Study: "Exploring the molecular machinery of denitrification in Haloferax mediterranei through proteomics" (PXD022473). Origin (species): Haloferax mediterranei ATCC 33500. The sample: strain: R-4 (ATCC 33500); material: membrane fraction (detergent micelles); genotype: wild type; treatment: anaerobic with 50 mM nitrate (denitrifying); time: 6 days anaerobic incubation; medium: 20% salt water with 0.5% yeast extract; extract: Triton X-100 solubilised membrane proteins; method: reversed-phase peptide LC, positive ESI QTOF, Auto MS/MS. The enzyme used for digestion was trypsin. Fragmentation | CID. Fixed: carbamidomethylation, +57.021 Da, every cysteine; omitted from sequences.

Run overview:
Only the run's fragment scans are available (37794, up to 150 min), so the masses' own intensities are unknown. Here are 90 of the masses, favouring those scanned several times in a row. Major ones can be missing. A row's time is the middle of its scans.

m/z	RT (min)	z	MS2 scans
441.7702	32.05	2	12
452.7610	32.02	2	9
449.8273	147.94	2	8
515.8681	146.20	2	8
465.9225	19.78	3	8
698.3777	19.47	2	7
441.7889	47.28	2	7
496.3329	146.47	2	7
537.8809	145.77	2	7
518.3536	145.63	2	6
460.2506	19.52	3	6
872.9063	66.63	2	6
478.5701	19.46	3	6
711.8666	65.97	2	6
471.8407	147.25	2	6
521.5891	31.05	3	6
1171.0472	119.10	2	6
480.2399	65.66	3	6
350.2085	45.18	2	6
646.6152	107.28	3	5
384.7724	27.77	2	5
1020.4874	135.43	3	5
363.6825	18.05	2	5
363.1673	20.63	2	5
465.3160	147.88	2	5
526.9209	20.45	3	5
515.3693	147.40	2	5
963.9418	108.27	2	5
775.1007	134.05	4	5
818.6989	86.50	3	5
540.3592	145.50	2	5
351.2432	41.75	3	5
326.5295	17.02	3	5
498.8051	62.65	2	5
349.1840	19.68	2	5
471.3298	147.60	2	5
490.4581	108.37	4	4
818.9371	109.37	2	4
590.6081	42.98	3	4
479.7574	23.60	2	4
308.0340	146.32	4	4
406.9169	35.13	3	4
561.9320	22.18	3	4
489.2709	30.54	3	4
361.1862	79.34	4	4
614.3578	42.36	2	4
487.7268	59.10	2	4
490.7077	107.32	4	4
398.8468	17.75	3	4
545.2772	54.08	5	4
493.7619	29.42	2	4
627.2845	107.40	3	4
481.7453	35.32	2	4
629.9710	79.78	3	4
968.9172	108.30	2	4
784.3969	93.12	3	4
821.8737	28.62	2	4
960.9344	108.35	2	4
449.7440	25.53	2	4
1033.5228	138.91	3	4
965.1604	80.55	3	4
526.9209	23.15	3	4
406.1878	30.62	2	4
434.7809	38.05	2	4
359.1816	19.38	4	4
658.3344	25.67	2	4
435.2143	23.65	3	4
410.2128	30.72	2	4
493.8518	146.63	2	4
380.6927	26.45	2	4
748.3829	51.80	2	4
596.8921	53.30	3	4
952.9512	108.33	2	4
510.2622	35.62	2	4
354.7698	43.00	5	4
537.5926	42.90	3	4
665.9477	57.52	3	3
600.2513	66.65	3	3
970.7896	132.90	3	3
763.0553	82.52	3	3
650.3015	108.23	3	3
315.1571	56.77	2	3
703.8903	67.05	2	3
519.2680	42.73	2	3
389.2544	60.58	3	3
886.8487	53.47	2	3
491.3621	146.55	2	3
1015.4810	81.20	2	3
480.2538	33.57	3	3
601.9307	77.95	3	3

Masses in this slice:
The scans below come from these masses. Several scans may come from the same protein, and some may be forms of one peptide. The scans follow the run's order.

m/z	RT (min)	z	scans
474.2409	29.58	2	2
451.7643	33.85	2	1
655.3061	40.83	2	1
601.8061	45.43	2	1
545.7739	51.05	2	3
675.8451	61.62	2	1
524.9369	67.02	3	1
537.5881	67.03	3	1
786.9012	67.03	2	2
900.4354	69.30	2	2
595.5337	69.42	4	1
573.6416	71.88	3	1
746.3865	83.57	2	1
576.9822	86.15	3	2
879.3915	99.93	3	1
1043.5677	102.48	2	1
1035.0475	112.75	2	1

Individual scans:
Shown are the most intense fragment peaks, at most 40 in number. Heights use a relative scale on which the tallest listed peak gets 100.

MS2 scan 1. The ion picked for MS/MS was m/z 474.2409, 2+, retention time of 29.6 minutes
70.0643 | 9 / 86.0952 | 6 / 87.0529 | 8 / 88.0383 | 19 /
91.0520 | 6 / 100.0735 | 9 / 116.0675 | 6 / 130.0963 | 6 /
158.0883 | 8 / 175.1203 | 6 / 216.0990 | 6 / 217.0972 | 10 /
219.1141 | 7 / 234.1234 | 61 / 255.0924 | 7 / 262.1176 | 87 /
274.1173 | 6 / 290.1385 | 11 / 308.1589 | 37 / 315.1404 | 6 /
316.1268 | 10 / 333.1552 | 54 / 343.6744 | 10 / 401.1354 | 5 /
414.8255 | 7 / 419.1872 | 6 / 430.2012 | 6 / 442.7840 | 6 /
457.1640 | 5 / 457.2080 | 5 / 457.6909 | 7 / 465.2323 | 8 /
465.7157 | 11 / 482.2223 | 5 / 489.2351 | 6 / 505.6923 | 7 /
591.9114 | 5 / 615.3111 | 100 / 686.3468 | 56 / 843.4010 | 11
Matched peaks:
175.1203  y1
419.1872  y3
615.3111  y5
308.1589  y5(2+)
686.3468  y6
343.6744  y6(2+)
262.1176  b2
333.1552  b3
430.2012  b4
315.1404  b3-H2O
316.1268  b3-NH3
234.1234  a2
465.2323  prec-H2O(2+)
465.7157  prec-NH3(2+)
219.1141  int FA
70.0643  imm P
88.0383  imm D
Assignment: NFAPVEDR - fairly high
From: Transcriptional regulator GfcR (pyrE, I3R3J5)

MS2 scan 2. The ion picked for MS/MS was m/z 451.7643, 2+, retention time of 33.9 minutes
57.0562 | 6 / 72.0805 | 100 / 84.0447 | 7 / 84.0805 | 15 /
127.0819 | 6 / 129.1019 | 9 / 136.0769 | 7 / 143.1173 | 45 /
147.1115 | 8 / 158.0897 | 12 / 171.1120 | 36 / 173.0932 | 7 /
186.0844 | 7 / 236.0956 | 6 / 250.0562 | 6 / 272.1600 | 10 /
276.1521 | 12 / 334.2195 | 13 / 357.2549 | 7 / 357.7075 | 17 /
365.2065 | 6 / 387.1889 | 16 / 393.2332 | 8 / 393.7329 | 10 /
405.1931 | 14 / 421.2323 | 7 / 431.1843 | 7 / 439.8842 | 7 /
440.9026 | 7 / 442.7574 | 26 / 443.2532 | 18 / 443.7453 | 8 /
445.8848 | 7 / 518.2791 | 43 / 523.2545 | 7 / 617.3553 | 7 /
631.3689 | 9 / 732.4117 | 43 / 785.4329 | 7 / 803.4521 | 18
Matched peaks:
147.1115  y1
276.1521  y2
405.1931  y3
518.2791  y4
631.3689  y5
732.4117  y6
803.4521  y7
171.1120  b2
272.1600  b3
129.1019  y1-H2O
387.1889  y3-H2O
357.7075  y6-H2O(2+)
785.4329  y7-H2O
143.1173  a2
442.7574  prec-H2O(2+)
443.2532  prec-NH3(2+)
173.0932  int AT
72.0805  imm V
84.0447  imm E-H2O
84.0805  imm K-NH3
Assignment: VATLIEEK - high
From: Uncharacterized protein (HFX_4092, I3R973)

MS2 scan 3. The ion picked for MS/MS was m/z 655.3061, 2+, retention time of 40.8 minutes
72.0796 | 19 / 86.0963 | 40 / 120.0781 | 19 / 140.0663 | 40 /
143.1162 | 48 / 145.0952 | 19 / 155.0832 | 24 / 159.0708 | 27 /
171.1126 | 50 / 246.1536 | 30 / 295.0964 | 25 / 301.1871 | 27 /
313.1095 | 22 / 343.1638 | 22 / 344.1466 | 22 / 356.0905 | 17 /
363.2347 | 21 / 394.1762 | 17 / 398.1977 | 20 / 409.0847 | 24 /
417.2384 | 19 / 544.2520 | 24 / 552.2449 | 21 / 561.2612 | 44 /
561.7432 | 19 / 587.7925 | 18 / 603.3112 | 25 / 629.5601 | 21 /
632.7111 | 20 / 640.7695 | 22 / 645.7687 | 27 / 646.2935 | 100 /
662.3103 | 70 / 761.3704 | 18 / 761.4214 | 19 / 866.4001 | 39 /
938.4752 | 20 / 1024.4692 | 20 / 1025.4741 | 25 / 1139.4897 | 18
Matched peaks:
246.1536  y2
561.2612  y5
662.3103  y6
866.4001  y8
1024.4692  y10
1139.4897  y11
171.1126  b2
343.1638  b4
561.7432  y11-NH3(2+)
143.1162  a2
646.2935  prec-H2O(2+)
86.0963  imm L/I
1025.4741  y10 iso1
Assignment: GLDGTGFTAEDAR - high
From: 2-oxo acid dehydrogenase (oxdhA2, I3R6U4)

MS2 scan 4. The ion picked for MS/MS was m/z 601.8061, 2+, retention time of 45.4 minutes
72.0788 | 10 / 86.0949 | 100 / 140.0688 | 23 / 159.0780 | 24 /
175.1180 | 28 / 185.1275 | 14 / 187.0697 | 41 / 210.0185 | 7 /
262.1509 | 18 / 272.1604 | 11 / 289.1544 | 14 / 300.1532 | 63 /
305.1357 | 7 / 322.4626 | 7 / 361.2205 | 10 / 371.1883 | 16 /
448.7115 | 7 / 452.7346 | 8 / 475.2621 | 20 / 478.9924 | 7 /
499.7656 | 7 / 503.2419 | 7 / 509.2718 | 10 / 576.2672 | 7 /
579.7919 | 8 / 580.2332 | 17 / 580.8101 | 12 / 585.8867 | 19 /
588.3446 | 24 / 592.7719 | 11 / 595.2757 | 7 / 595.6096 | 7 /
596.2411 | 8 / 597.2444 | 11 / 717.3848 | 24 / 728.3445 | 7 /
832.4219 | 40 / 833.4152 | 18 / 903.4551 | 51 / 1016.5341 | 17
Matched peaks:
175.1180  y1
262.1509  y2
361.2205  y3
475.2621  y4
588.3446  y5
717.3848  y6
832.4219  y7
903.4551  y8
1016.5341  y9
187.0697  b2
300.1532  b3
371.1883  b4
728.3445  b7
499.7656  y9-H2O(2+)
597.2444  b6-H2O
159.0780  a2
272.1604  a3
185.1275  int IA
72.0788  imm V
86.0949  imm L/I
Assignment: GEIADELNVSR - high
From: Transcriptional regulator GfcR (pyrE, I3R3J5)

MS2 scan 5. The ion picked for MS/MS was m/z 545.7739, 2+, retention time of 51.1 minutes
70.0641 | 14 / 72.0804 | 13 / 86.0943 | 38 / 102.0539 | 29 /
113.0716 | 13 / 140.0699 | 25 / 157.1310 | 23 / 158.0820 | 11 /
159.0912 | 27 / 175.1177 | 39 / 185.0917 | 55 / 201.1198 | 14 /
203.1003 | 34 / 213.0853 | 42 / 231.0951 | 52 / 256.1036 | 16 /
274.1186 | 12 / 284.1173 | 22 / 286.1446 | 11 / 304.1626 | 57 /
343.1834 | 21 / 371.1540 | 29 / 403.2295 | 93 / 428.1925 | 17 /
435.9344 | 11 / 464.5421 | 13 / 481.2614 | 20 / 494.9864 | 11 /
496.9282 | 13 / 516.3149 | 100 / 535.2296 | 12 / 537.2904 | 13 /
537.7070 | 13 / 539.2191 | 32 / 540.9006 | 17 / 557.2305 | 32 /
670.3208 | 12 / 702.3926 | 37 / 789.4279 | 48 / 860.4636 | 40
Matched peaks:
175.1177  y1
304.1626  y2
403.2295  y3
516.3149  y4
702.3926  y5
789.4279  y6
860.4636  y7
481.2614  y8(2+)
231.0951  b2
343.1834  y5-NH3(2+)
213.0853  b2-H2O
371.1540  b4-H2O
557.2305  b5-H2O
670.3208  b6-H2O
102.0539  a1
203.1003  a2
274.1186  int SW
72.0804  imm V
86.0943  imm L/I
159.0912  imm W
Assignment: ETASWLVER - fairly high
From: Transcriptional regulator GfcR (pyrE, I3R3J5)

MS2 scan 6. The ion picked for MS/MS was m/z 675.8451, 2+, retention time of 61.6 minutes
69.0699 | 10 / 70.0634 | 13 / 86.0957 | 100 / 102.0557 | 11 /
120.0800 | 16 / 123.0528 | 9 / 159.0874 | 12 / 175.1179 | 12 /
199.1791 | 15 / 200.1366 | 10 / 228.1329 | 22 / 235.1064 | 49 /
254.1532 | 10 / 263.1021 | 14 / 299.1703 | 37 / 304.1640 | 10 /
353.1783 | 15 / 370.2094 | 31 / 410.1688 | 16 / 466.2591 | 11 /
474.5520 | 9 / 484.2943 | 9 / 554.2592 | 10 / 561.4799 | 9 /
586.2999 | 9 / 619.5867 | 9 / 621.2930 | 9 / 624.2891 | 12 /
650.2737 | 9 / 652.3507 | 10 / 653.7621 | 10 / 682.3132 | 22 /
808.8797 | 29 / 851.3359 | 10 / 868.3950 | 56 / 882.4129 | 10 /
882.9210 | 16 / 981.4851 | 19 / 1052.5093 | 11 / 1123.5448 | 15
Matched peaks:
175.1179  y1
304.1640  y2
554.2592  y4
682.3132  y5
868.3950  y6
981.4851  y7
1052.5093  y8
1123.5448  y9
228.1329  b2
299.1703  b3
370.2094  b4
353.1783  b4-NH3
466.2591  b5-NH3
652.3507  b6-NH3
200.1366  a2
86.0957  imm L/I
102.0557  imm E
Assignment: LNAALWQYSER - high
From: Uncharacterized protein (HFX_4092, I3R973)

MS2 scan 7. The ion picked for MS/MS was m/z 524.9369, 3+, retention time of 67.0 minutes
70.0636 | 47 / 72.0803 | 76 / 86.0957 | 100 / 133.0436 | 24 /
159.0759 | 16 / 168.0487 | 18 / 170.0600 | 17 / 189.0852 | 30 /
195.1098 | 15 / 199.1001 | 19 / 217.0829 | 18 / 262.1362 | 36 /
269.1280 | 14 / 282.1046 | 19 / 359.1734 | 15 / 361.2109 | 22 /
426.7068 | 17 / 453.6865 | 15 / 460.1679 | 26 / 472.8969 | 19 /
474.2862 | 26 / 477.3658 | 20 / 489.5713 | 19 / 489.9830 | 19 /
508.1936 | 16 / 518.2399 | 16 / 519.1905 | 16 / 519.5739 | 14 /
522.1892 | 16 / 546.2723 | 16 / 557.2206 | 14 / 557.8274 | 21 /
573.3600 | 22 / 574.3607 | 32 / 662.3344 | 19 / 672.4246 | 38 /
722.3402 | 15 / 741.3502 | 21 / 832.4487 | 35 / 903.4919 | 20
Matched peaks:
262.1362  y2
361.2109  y3
474.2862  y4
573.3600  y5
672.4246  y6
832.4487  y7
903.4919  y8
217.0829  b2
460.1679  b5
557.2206  b6
741.3502  b8
189.0852  a2
359.1734  int CVV
70.0636  imm P
72.0803  imm V
86.0957  imm L/I
133.0436  imm C(cam)
Assignment: SEGGEPLACVVIVDK - high
From: Transcriptional regulator GfcR (pyrE, I3R3J5)

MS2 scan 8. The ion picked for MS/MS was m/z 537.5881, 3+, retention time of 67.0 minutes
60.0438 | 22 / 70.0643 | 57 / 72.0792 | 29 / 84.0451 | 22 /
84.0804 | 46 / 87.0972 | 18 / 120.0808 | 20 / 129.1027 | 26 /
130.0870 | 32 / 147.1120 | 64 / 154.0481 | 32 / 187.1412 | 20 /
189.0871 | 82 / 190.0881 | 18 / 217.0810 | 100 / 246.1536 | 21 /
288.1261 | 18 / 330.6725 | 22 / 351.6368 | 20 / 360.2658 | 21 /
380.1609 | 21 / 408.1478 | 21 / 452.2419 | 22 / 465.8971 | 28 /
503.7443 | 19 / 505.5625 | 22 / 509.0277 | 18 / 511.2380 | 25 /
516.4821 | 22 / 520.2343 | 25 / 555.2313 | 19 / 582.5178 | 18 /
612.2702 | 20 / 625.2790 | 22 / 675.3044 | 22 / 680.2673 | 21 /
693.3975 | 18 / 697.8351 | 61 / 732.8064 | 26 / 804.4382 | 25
Matched peaks: no assignments
Assignment: not identified

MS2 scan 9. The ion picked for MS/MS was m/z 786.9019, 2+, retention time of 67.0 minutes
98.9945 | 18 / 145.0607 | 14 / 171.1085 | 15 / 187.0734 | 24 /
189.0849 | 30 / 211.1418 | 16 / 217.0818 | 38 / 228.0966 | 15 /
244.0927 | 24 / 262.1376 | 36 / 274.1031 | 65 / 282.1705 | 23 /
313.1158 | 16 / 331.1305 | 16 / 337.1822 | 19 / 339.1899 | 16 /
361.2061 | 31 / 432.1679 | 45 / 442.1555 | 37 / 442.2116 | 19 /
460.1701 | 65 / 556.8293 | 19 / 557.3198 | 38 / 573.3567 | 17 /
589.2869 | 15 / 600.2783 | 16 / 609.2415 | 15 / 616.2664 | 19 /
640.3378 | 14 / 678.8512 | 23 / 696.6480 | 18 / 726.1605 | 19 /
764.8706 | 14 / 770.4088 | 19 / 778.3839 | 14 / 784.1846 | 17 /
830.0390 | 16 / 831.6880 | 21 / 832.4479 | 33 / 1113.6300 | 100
The same neutral mass as scan 7, at another charge and at about the same time. Recurring here: that scan's b2, b5, y2, y3, y5 and y7.
Matched peaks:
262.1376  y2
361.2061  y3
573.3567  y5
832.4479  y7
1113.6300  y10
557.3198  y10(2+)
678.8512  y13(2+)
217.0818  b2
274.1031  b3
331.1305  b4
460.1701  b5
313.1158  b4-H2O
442.1555  b5-H2O
189.0849  a2
432.1679  a5
778.3839  prec-NH3(2+)
211.1418  int PL
244.0927  int EGG
442.2116  int PLAC
Assignment: SEGGEPLACVVIVDK - high
From: Transcriptional regulator GfcR (pyrE, I3R3J5)

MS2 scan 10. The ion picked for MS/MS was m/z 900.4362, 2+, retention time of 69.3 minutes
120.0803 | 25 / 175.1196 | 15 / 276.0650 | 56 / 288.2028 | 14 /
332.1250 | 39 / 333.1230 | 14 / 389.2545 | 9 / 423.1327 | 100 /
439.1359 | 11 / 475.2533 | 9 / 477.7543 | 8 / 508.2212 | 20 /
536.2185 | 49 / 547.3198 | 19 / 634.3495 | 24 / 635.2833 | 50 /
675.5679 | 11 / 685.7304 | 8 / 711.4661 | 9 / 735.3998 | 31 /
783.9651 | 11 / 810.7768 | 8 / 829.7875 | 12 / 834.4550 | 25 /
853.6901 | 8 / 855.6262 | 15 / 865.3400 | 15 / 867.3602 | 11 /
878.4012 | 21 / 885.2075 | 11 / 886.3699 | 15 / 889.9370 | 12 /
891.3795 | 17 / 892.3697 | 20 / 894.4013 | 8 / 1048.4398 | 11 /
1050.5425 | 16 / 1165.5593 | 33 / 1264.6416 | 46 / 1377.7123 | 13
Matched peaks:
175.1196  y1
288.2028  y2
389.2545  y3
547.3198  y5
634.3495  y6
735.3998  y7
834.4550  y8
1050.5425  y10
1165.5593  y11
1264.6416  y12
1377.7123  y13
276.0650  b2
423.1327  b3
536.2185  b4
635.2833  b5
865.3400  b7
508.2212  a4
475.2533  int FIVD
120.0803  imm F
Assignment: DCFIVDDTVTSGTTLR - high
From: Transcriptional regulator GfcR (pyrE, I3R3J5)

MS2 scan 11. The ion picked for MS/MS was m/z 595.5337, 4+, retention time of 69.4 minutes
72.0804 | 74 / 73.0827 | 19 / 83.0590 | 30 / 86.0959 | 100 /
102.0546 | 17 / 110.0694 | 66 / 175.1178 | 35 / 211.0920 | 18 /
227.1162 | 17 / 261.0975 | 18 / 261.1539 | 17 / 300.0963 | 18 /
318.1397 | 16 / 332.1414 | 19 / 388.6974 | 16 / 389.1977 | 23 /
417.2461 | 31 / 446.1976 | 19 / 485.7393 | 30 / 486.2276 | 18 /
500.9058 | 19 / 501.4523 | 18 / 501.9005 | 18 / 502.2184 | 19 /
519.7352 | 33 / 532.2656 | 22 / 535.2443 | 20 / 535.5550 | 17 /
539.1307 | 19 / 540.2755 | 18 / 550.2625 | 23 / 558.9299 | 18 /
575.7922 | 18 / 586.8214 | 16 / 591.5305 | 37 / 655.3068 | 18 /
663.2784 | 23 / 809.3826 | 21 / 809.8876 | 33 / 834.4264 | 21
Matched peaks:
175.1178  y1
417.2461  y3
532.2656  y4
388.6974  y6(2+)
485.7393  y8(2+)
550.2625  y9(2+)
809.3826  y13(2+)
663.2784  b5
332.1414  b5(2+)
446.1976  b7(2+)
519.7352  b8(2+)
535.2443  b13(3+)
72.0804  imm V
86.0959  imm L/I
102.0546  imm E
110.0694  imm H
809.8876  y13(2+) iso1
Assignment: (-17.03)-QREEHVEFIEEHGPFDIER - high
From: 2-oxo acid dehydrogenase (oxdhA2, I3R6U4)

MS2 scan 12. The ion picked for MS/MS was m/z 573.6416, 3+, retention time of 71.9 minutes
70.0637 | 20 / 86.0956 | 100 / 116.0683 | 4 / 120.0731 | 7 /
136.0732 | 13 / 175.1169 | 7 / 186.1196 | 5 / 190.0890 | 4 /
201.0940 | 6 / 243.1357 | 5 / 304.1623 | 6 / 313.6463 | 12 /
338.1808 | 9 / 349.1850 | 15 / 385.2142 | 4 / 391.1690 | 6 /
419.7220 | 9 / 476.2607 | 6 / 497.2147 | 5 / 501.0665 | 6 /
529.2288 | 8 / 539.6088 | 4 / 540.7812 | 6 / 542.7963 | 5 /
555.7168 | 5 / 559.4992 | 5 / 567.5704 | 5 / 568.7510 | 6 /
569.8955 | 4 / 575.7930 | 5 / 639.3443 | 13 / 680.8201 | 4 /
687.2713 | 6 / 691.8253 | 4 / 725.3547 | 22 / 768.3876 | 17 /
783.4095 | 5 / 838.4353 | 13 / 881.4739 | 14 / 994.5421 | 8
Matched peaks:
175.1169  y1
338.1808  y2
639.3443  y5
768.3876  y6
881.4739  y7
994.5421  y8
529.2288  b5
313.6463  b6(2+)
725.3547  b7
838.4353  b8
419.7220  b8(2+)
476.2607  b9(2+)
540.7812  b10(2+)
575.7930  b11-NH3(2+)
70.0637  imm P
86.0956  imm L/I
136.0732  imm Y
Assignment: ARN(+0.98)GEPVLIESLTYR - fairly high
From: 2-oxo acid dehydrogenase (oxdhA2, I3R6U4)

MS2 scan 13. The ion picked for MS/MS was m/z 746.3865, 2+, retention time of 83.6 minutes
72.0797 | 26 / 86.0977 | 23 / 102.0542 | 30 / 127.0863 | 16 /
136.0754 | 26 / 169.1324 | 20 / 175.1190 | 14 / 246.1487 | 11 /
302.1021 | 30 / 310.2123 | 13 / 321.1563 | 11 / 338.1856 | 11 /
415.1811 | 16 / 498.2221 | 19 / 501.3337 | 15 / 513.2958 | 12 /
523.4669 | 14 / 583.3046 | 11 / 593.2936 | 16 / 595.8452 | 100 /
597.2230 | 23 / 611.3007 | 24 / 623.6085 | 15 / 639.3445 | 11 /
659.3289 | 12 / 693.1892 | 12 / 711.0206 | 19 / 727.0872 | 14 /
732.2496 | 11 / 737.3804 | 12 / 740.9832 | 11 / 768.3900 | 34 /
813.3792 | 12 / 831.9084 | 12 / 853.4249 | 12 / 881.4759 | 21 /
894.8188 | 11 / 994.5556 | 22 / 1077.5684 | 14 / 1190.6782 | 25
Relative to scan 12, this peptide measures about 227.14 Da lighter. The peaks in common include scan 12's y1, y2, y5, y6, y7 and y8. Moved by the same mass: that scan's b7 to 498.2221 (b5 here), b8 to 611.3007 (b6 here).
Matched peaks:
175.1190  y1
338.1856  y2
639.3445  y5
768.3900  y6
881.4759  y7
994.5556  y8
1190.6782  y10
595.8452  y10(2+)
302.1021  b3
498.2221  b5
611.3007  b6
853.4249  b8
321.1563  y2-NH3
593.2936  b6-H2O
737.3804  prec-H2O(2+)
310.2123  int PVL
72.0797  imm V
86.0977  imm L/I
102.0542  imm E
136.0754  imm Y
Assignment: N(+0.98)GEPVLIESLTYR - high
From: 2-oxo acid dehydrogenase (oxdhA2, I3R6U4)

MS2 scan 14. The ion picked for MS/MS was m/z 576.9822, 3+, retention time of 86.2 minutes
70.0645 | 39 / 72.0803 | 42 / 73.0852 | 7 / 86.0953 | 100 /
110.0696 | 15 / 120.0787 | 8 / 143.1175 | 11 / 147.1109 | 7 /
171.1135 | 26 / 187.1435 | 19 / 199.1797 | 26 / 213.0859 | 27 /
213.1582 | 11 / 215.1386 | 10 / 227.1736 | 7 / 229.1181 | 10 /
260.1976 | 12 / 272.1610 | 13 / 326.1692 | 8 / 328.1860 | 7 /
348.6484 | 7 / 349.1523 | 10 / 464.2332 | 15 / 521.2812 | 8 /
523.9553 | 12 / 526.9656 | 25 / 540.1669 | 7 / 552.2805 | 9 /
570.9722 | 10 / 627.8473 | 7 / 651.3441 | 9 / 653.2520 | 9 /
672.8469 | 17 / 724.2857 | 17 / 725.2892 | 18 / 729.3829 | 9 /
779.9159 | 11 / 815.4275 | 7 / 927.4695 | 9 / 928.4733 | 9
Matched peaks:
552.2805  y4
672.8469  y10(2+)
729.3829  y11(2+)
779.9159  y12(2+)
815.4275  y13(2+)
171.1135  b2
272.1610  b3
143.1175  a2
570.9722  prec-H2O(3+)
187.1435  int TL-CO
199.1797  int LI-CO
215.1386  int TL
227.1736  int LI
72.0803  imm V
86.0953  imm L/I
110.0696  imm H
120.0787  imm F
73.0852  imm V iso1
Assignment: VATLIEEK(+43.01)LHEFTR - very low
From: Uncharacterized protein (HFX_4092, I3R973), if the peptide is right

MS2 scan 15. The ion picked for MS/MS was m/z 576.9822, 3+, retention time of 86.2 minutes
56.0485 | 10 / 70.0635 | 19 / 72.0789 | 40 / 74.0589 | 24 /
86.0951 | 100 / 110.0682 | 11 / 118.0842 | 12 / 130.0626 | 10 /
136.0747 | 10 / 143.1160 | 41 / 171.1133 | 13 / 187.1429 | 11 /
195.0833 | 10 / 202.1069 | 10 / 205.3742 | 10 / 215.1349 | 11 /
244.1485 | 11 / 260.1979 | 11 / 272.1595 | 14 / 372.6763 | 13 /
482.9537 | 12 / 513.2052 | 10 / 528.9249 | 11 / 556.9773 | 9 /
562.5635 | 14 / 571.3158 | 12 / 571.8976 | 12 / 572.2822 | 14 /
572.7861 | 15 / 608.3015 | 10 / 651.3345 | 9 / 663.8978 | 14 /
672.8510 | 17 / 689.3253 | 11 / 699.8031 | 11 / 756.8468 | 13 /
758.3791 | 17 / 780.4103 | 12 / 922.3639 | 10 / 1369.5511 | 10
Matched peaks: no assignments
Assignment: not identified

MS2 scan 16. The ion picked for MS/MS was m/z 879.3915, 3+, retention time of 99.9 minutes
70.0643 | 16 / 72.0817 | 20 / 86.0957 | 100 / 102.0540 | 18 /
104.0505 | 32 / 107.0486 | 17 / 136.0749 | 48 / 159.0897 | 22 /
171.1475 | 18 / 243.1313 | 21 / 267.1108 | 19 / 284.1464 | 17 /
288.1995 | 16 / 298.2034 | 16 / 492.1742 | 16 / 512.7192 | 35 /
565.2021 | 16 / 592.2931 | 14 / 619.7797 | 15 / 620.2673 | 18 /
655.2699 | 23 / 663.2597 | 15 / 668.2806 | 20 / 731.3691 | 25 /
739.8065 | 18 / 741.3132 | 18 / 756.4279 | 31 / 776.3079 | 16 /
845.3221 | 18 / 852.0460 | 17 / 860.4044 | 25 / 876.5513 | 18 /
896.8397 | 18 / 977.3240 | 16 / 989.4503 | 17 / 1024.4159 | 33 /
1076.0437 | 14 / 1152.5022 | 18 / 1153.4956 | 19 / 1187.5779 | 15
Matched peaks:
288.1995  y2
731.3691  y6
860.4044  y7
989.4503  y8
1152.5022  y9
267.1108  b2
1024.4159  b9
512.7192  b9(2+)
741.3132  y12-H2O(2+)
668.2806  b12-H2O(2+)
102.0540  a1
243.1313  int IE
86.0957  imm L/I
104.0505  imm M
136.0749  imm Y
1153.4956  y9 iso1
Assignment: EHDIADDDLIESMYEEANEELR - fairly high
From: 2-oxo acid dehydrogenase (oxdhA2, I3R6U4)

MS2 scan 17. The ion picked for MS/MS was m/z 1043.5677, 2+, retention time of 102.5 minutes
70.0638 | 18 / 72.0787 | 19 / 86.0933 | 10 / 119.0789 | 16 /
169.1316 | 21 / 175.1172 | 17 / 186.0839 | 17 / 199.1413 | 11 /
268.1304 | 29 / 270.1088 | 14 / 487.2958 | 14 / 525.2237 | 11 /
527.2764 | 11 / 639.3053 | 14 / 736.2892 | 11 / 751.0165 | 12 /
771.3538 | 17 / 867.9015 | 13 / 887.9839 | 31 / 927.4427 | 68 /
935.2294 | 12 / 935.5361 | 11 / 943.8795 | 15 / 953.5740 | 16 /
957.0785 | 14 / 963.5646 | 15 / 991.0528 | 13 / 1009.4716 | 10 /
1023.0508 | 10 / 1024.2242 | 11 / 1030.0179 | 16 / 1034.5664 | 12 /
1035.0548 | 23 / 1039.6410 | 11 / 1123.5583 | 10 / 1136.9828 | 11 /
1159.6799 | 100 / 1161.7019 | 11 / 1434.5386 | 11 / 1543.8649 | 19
Matched peaks:
175.1172  y1
487.2958  y4
963.5646  y8
1159.6799  y10
1543.8649  y14
186.0839  b2
771.3538  b7
927.4427  b9
1123.5583  b11
268.1304  b3-NH3
525.2237  b5-H2O
639.3053  b6-NH3
1034.5664  prec-H2O(2+)
1035.0548  prec-NH3(2+)
199.1413  int VV
70.0638  imm P
72.0787  imm V
Assignment: QGVEEIDGVPVYSLINVVR - fairly high
From: Transcriptional regulator GfcR (pyrE, I3R3J5)

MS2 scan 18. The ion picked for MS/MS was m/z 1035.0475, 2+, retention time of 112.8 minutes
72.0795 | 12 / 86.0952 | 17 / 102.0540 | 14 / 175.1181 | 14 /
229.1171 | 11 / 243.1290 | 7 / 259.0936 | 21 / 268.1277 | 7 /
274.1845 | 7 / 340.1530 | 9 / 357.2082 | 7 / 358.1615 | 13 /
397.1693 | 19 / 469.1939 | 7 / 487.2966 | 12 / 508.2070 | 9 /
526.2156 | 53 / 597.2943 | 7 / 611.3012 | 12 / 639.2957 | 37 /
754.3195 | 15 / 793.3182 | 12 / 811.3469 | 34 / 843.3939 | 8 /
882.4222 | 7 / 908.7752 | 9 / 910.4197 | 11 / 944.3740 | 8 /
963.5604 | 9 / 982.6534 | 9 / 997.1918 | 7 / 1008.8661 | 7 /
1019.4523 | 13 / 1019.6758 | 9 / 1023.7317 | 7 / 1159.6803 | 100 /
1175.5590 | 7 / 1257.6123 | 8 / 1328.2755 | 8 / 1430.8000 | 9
Against scan 17, the neutral mass is about 17.04 Da lighter. Shared peaks include scan 17's y1, y4, y8 and y10. Shifted by that mass: scan 17's b7 to 754.3195, b9 to 910.4197.
Matched peaks:
175.1181  y1
274.1845  y2
487.2966  y4
963.5604  y8
1159.6803  y10
1430.8000  y13
268.1277  b3
397.1693  b4
526.2156  b5
639.2957  b6
754.3195  b7
811.3469  b8
910.4197  b9
508.2070  b5-H2O
611.3012  a6
882.4222  a9
229.1171  int VE
259.0936  int EE
358.1615  int VEE
72.0795  imm V
86.0952  imm L/I
102.0540  imm E
Assignment: (-17.03)-QGVEEIDGVPVYSLINVVR - high
From: Transcriptional regulator GfcR (pyrE, I3R3J5)

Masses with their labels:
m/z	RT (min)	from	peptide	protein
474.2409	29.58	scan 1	NFAPVEDR	pyrE
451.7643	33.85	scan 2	VATLIEEK	Uncharacterized protein (I3R973)
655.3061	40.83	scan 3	GLDGTGFTAEDAR	oxdhA2
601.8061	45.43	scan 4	GEIADELNVSR	pyrE
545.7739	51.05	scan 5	ETASWLVER	pyrE
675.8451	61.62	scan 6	LNAALWQYSER	Uncharacterized protein (I3R973)
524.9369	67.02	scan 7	SEGGEPLACVVIVDK	pyrE
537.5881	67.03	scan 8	not assigned	-
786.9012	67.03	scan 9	SEGGEPLACVVIVDK	pyrE
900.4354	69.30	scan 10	DCFIVDDTVTSGTTLR	pyrE
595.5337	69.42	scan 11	(-17.03)-QREEHVEFIEEHGPFDIER	oxdhA2
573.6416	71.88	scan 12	ARN(+0.98)GEPVLIESLTYR	oxdhA2
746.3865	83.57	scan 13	N(+0.98)GEPVLIESLTYR	oxdhA2
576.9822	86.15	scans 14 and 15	VATLIEEK(+43.01)LHEFTR (only a guess)	Uncharacterized protein (I3R973), if the peptide is right
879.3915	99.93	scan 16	EHDIADDDLIESMYEEANEELR	oxdhA2
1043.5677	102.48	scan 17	QGVEEIDGVPVYSLINVVR	pyrE
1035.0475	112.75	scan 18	(-17.03)-QGVEEIDGVPVYSLINVVR	pyrE

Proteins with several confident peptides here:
- Scans 1, 4, 5, 7, 9, 10, 17 and 18: 6 peptides of Transcriptional regulator GfcR (pyrE, I3R3J5). These scans cover residues 22-41, 142-165 and 173-206 of its 210 residues.
- Scans 2 and 6: 2 peptides of Uncharacterized protein (HFX_4092, I3R973). These scans cover residues 114-132 of its 142 residues. Scan 14 may belong here too.
- Scans 3, 11, 12, 13 and 16: 5 peptides of 2-oxo acid dehydrogenase (oxdhA2, I3R6U4). These scans cover residues 9-21, 225-239, 277-298 and 330-348 of its 348 residues.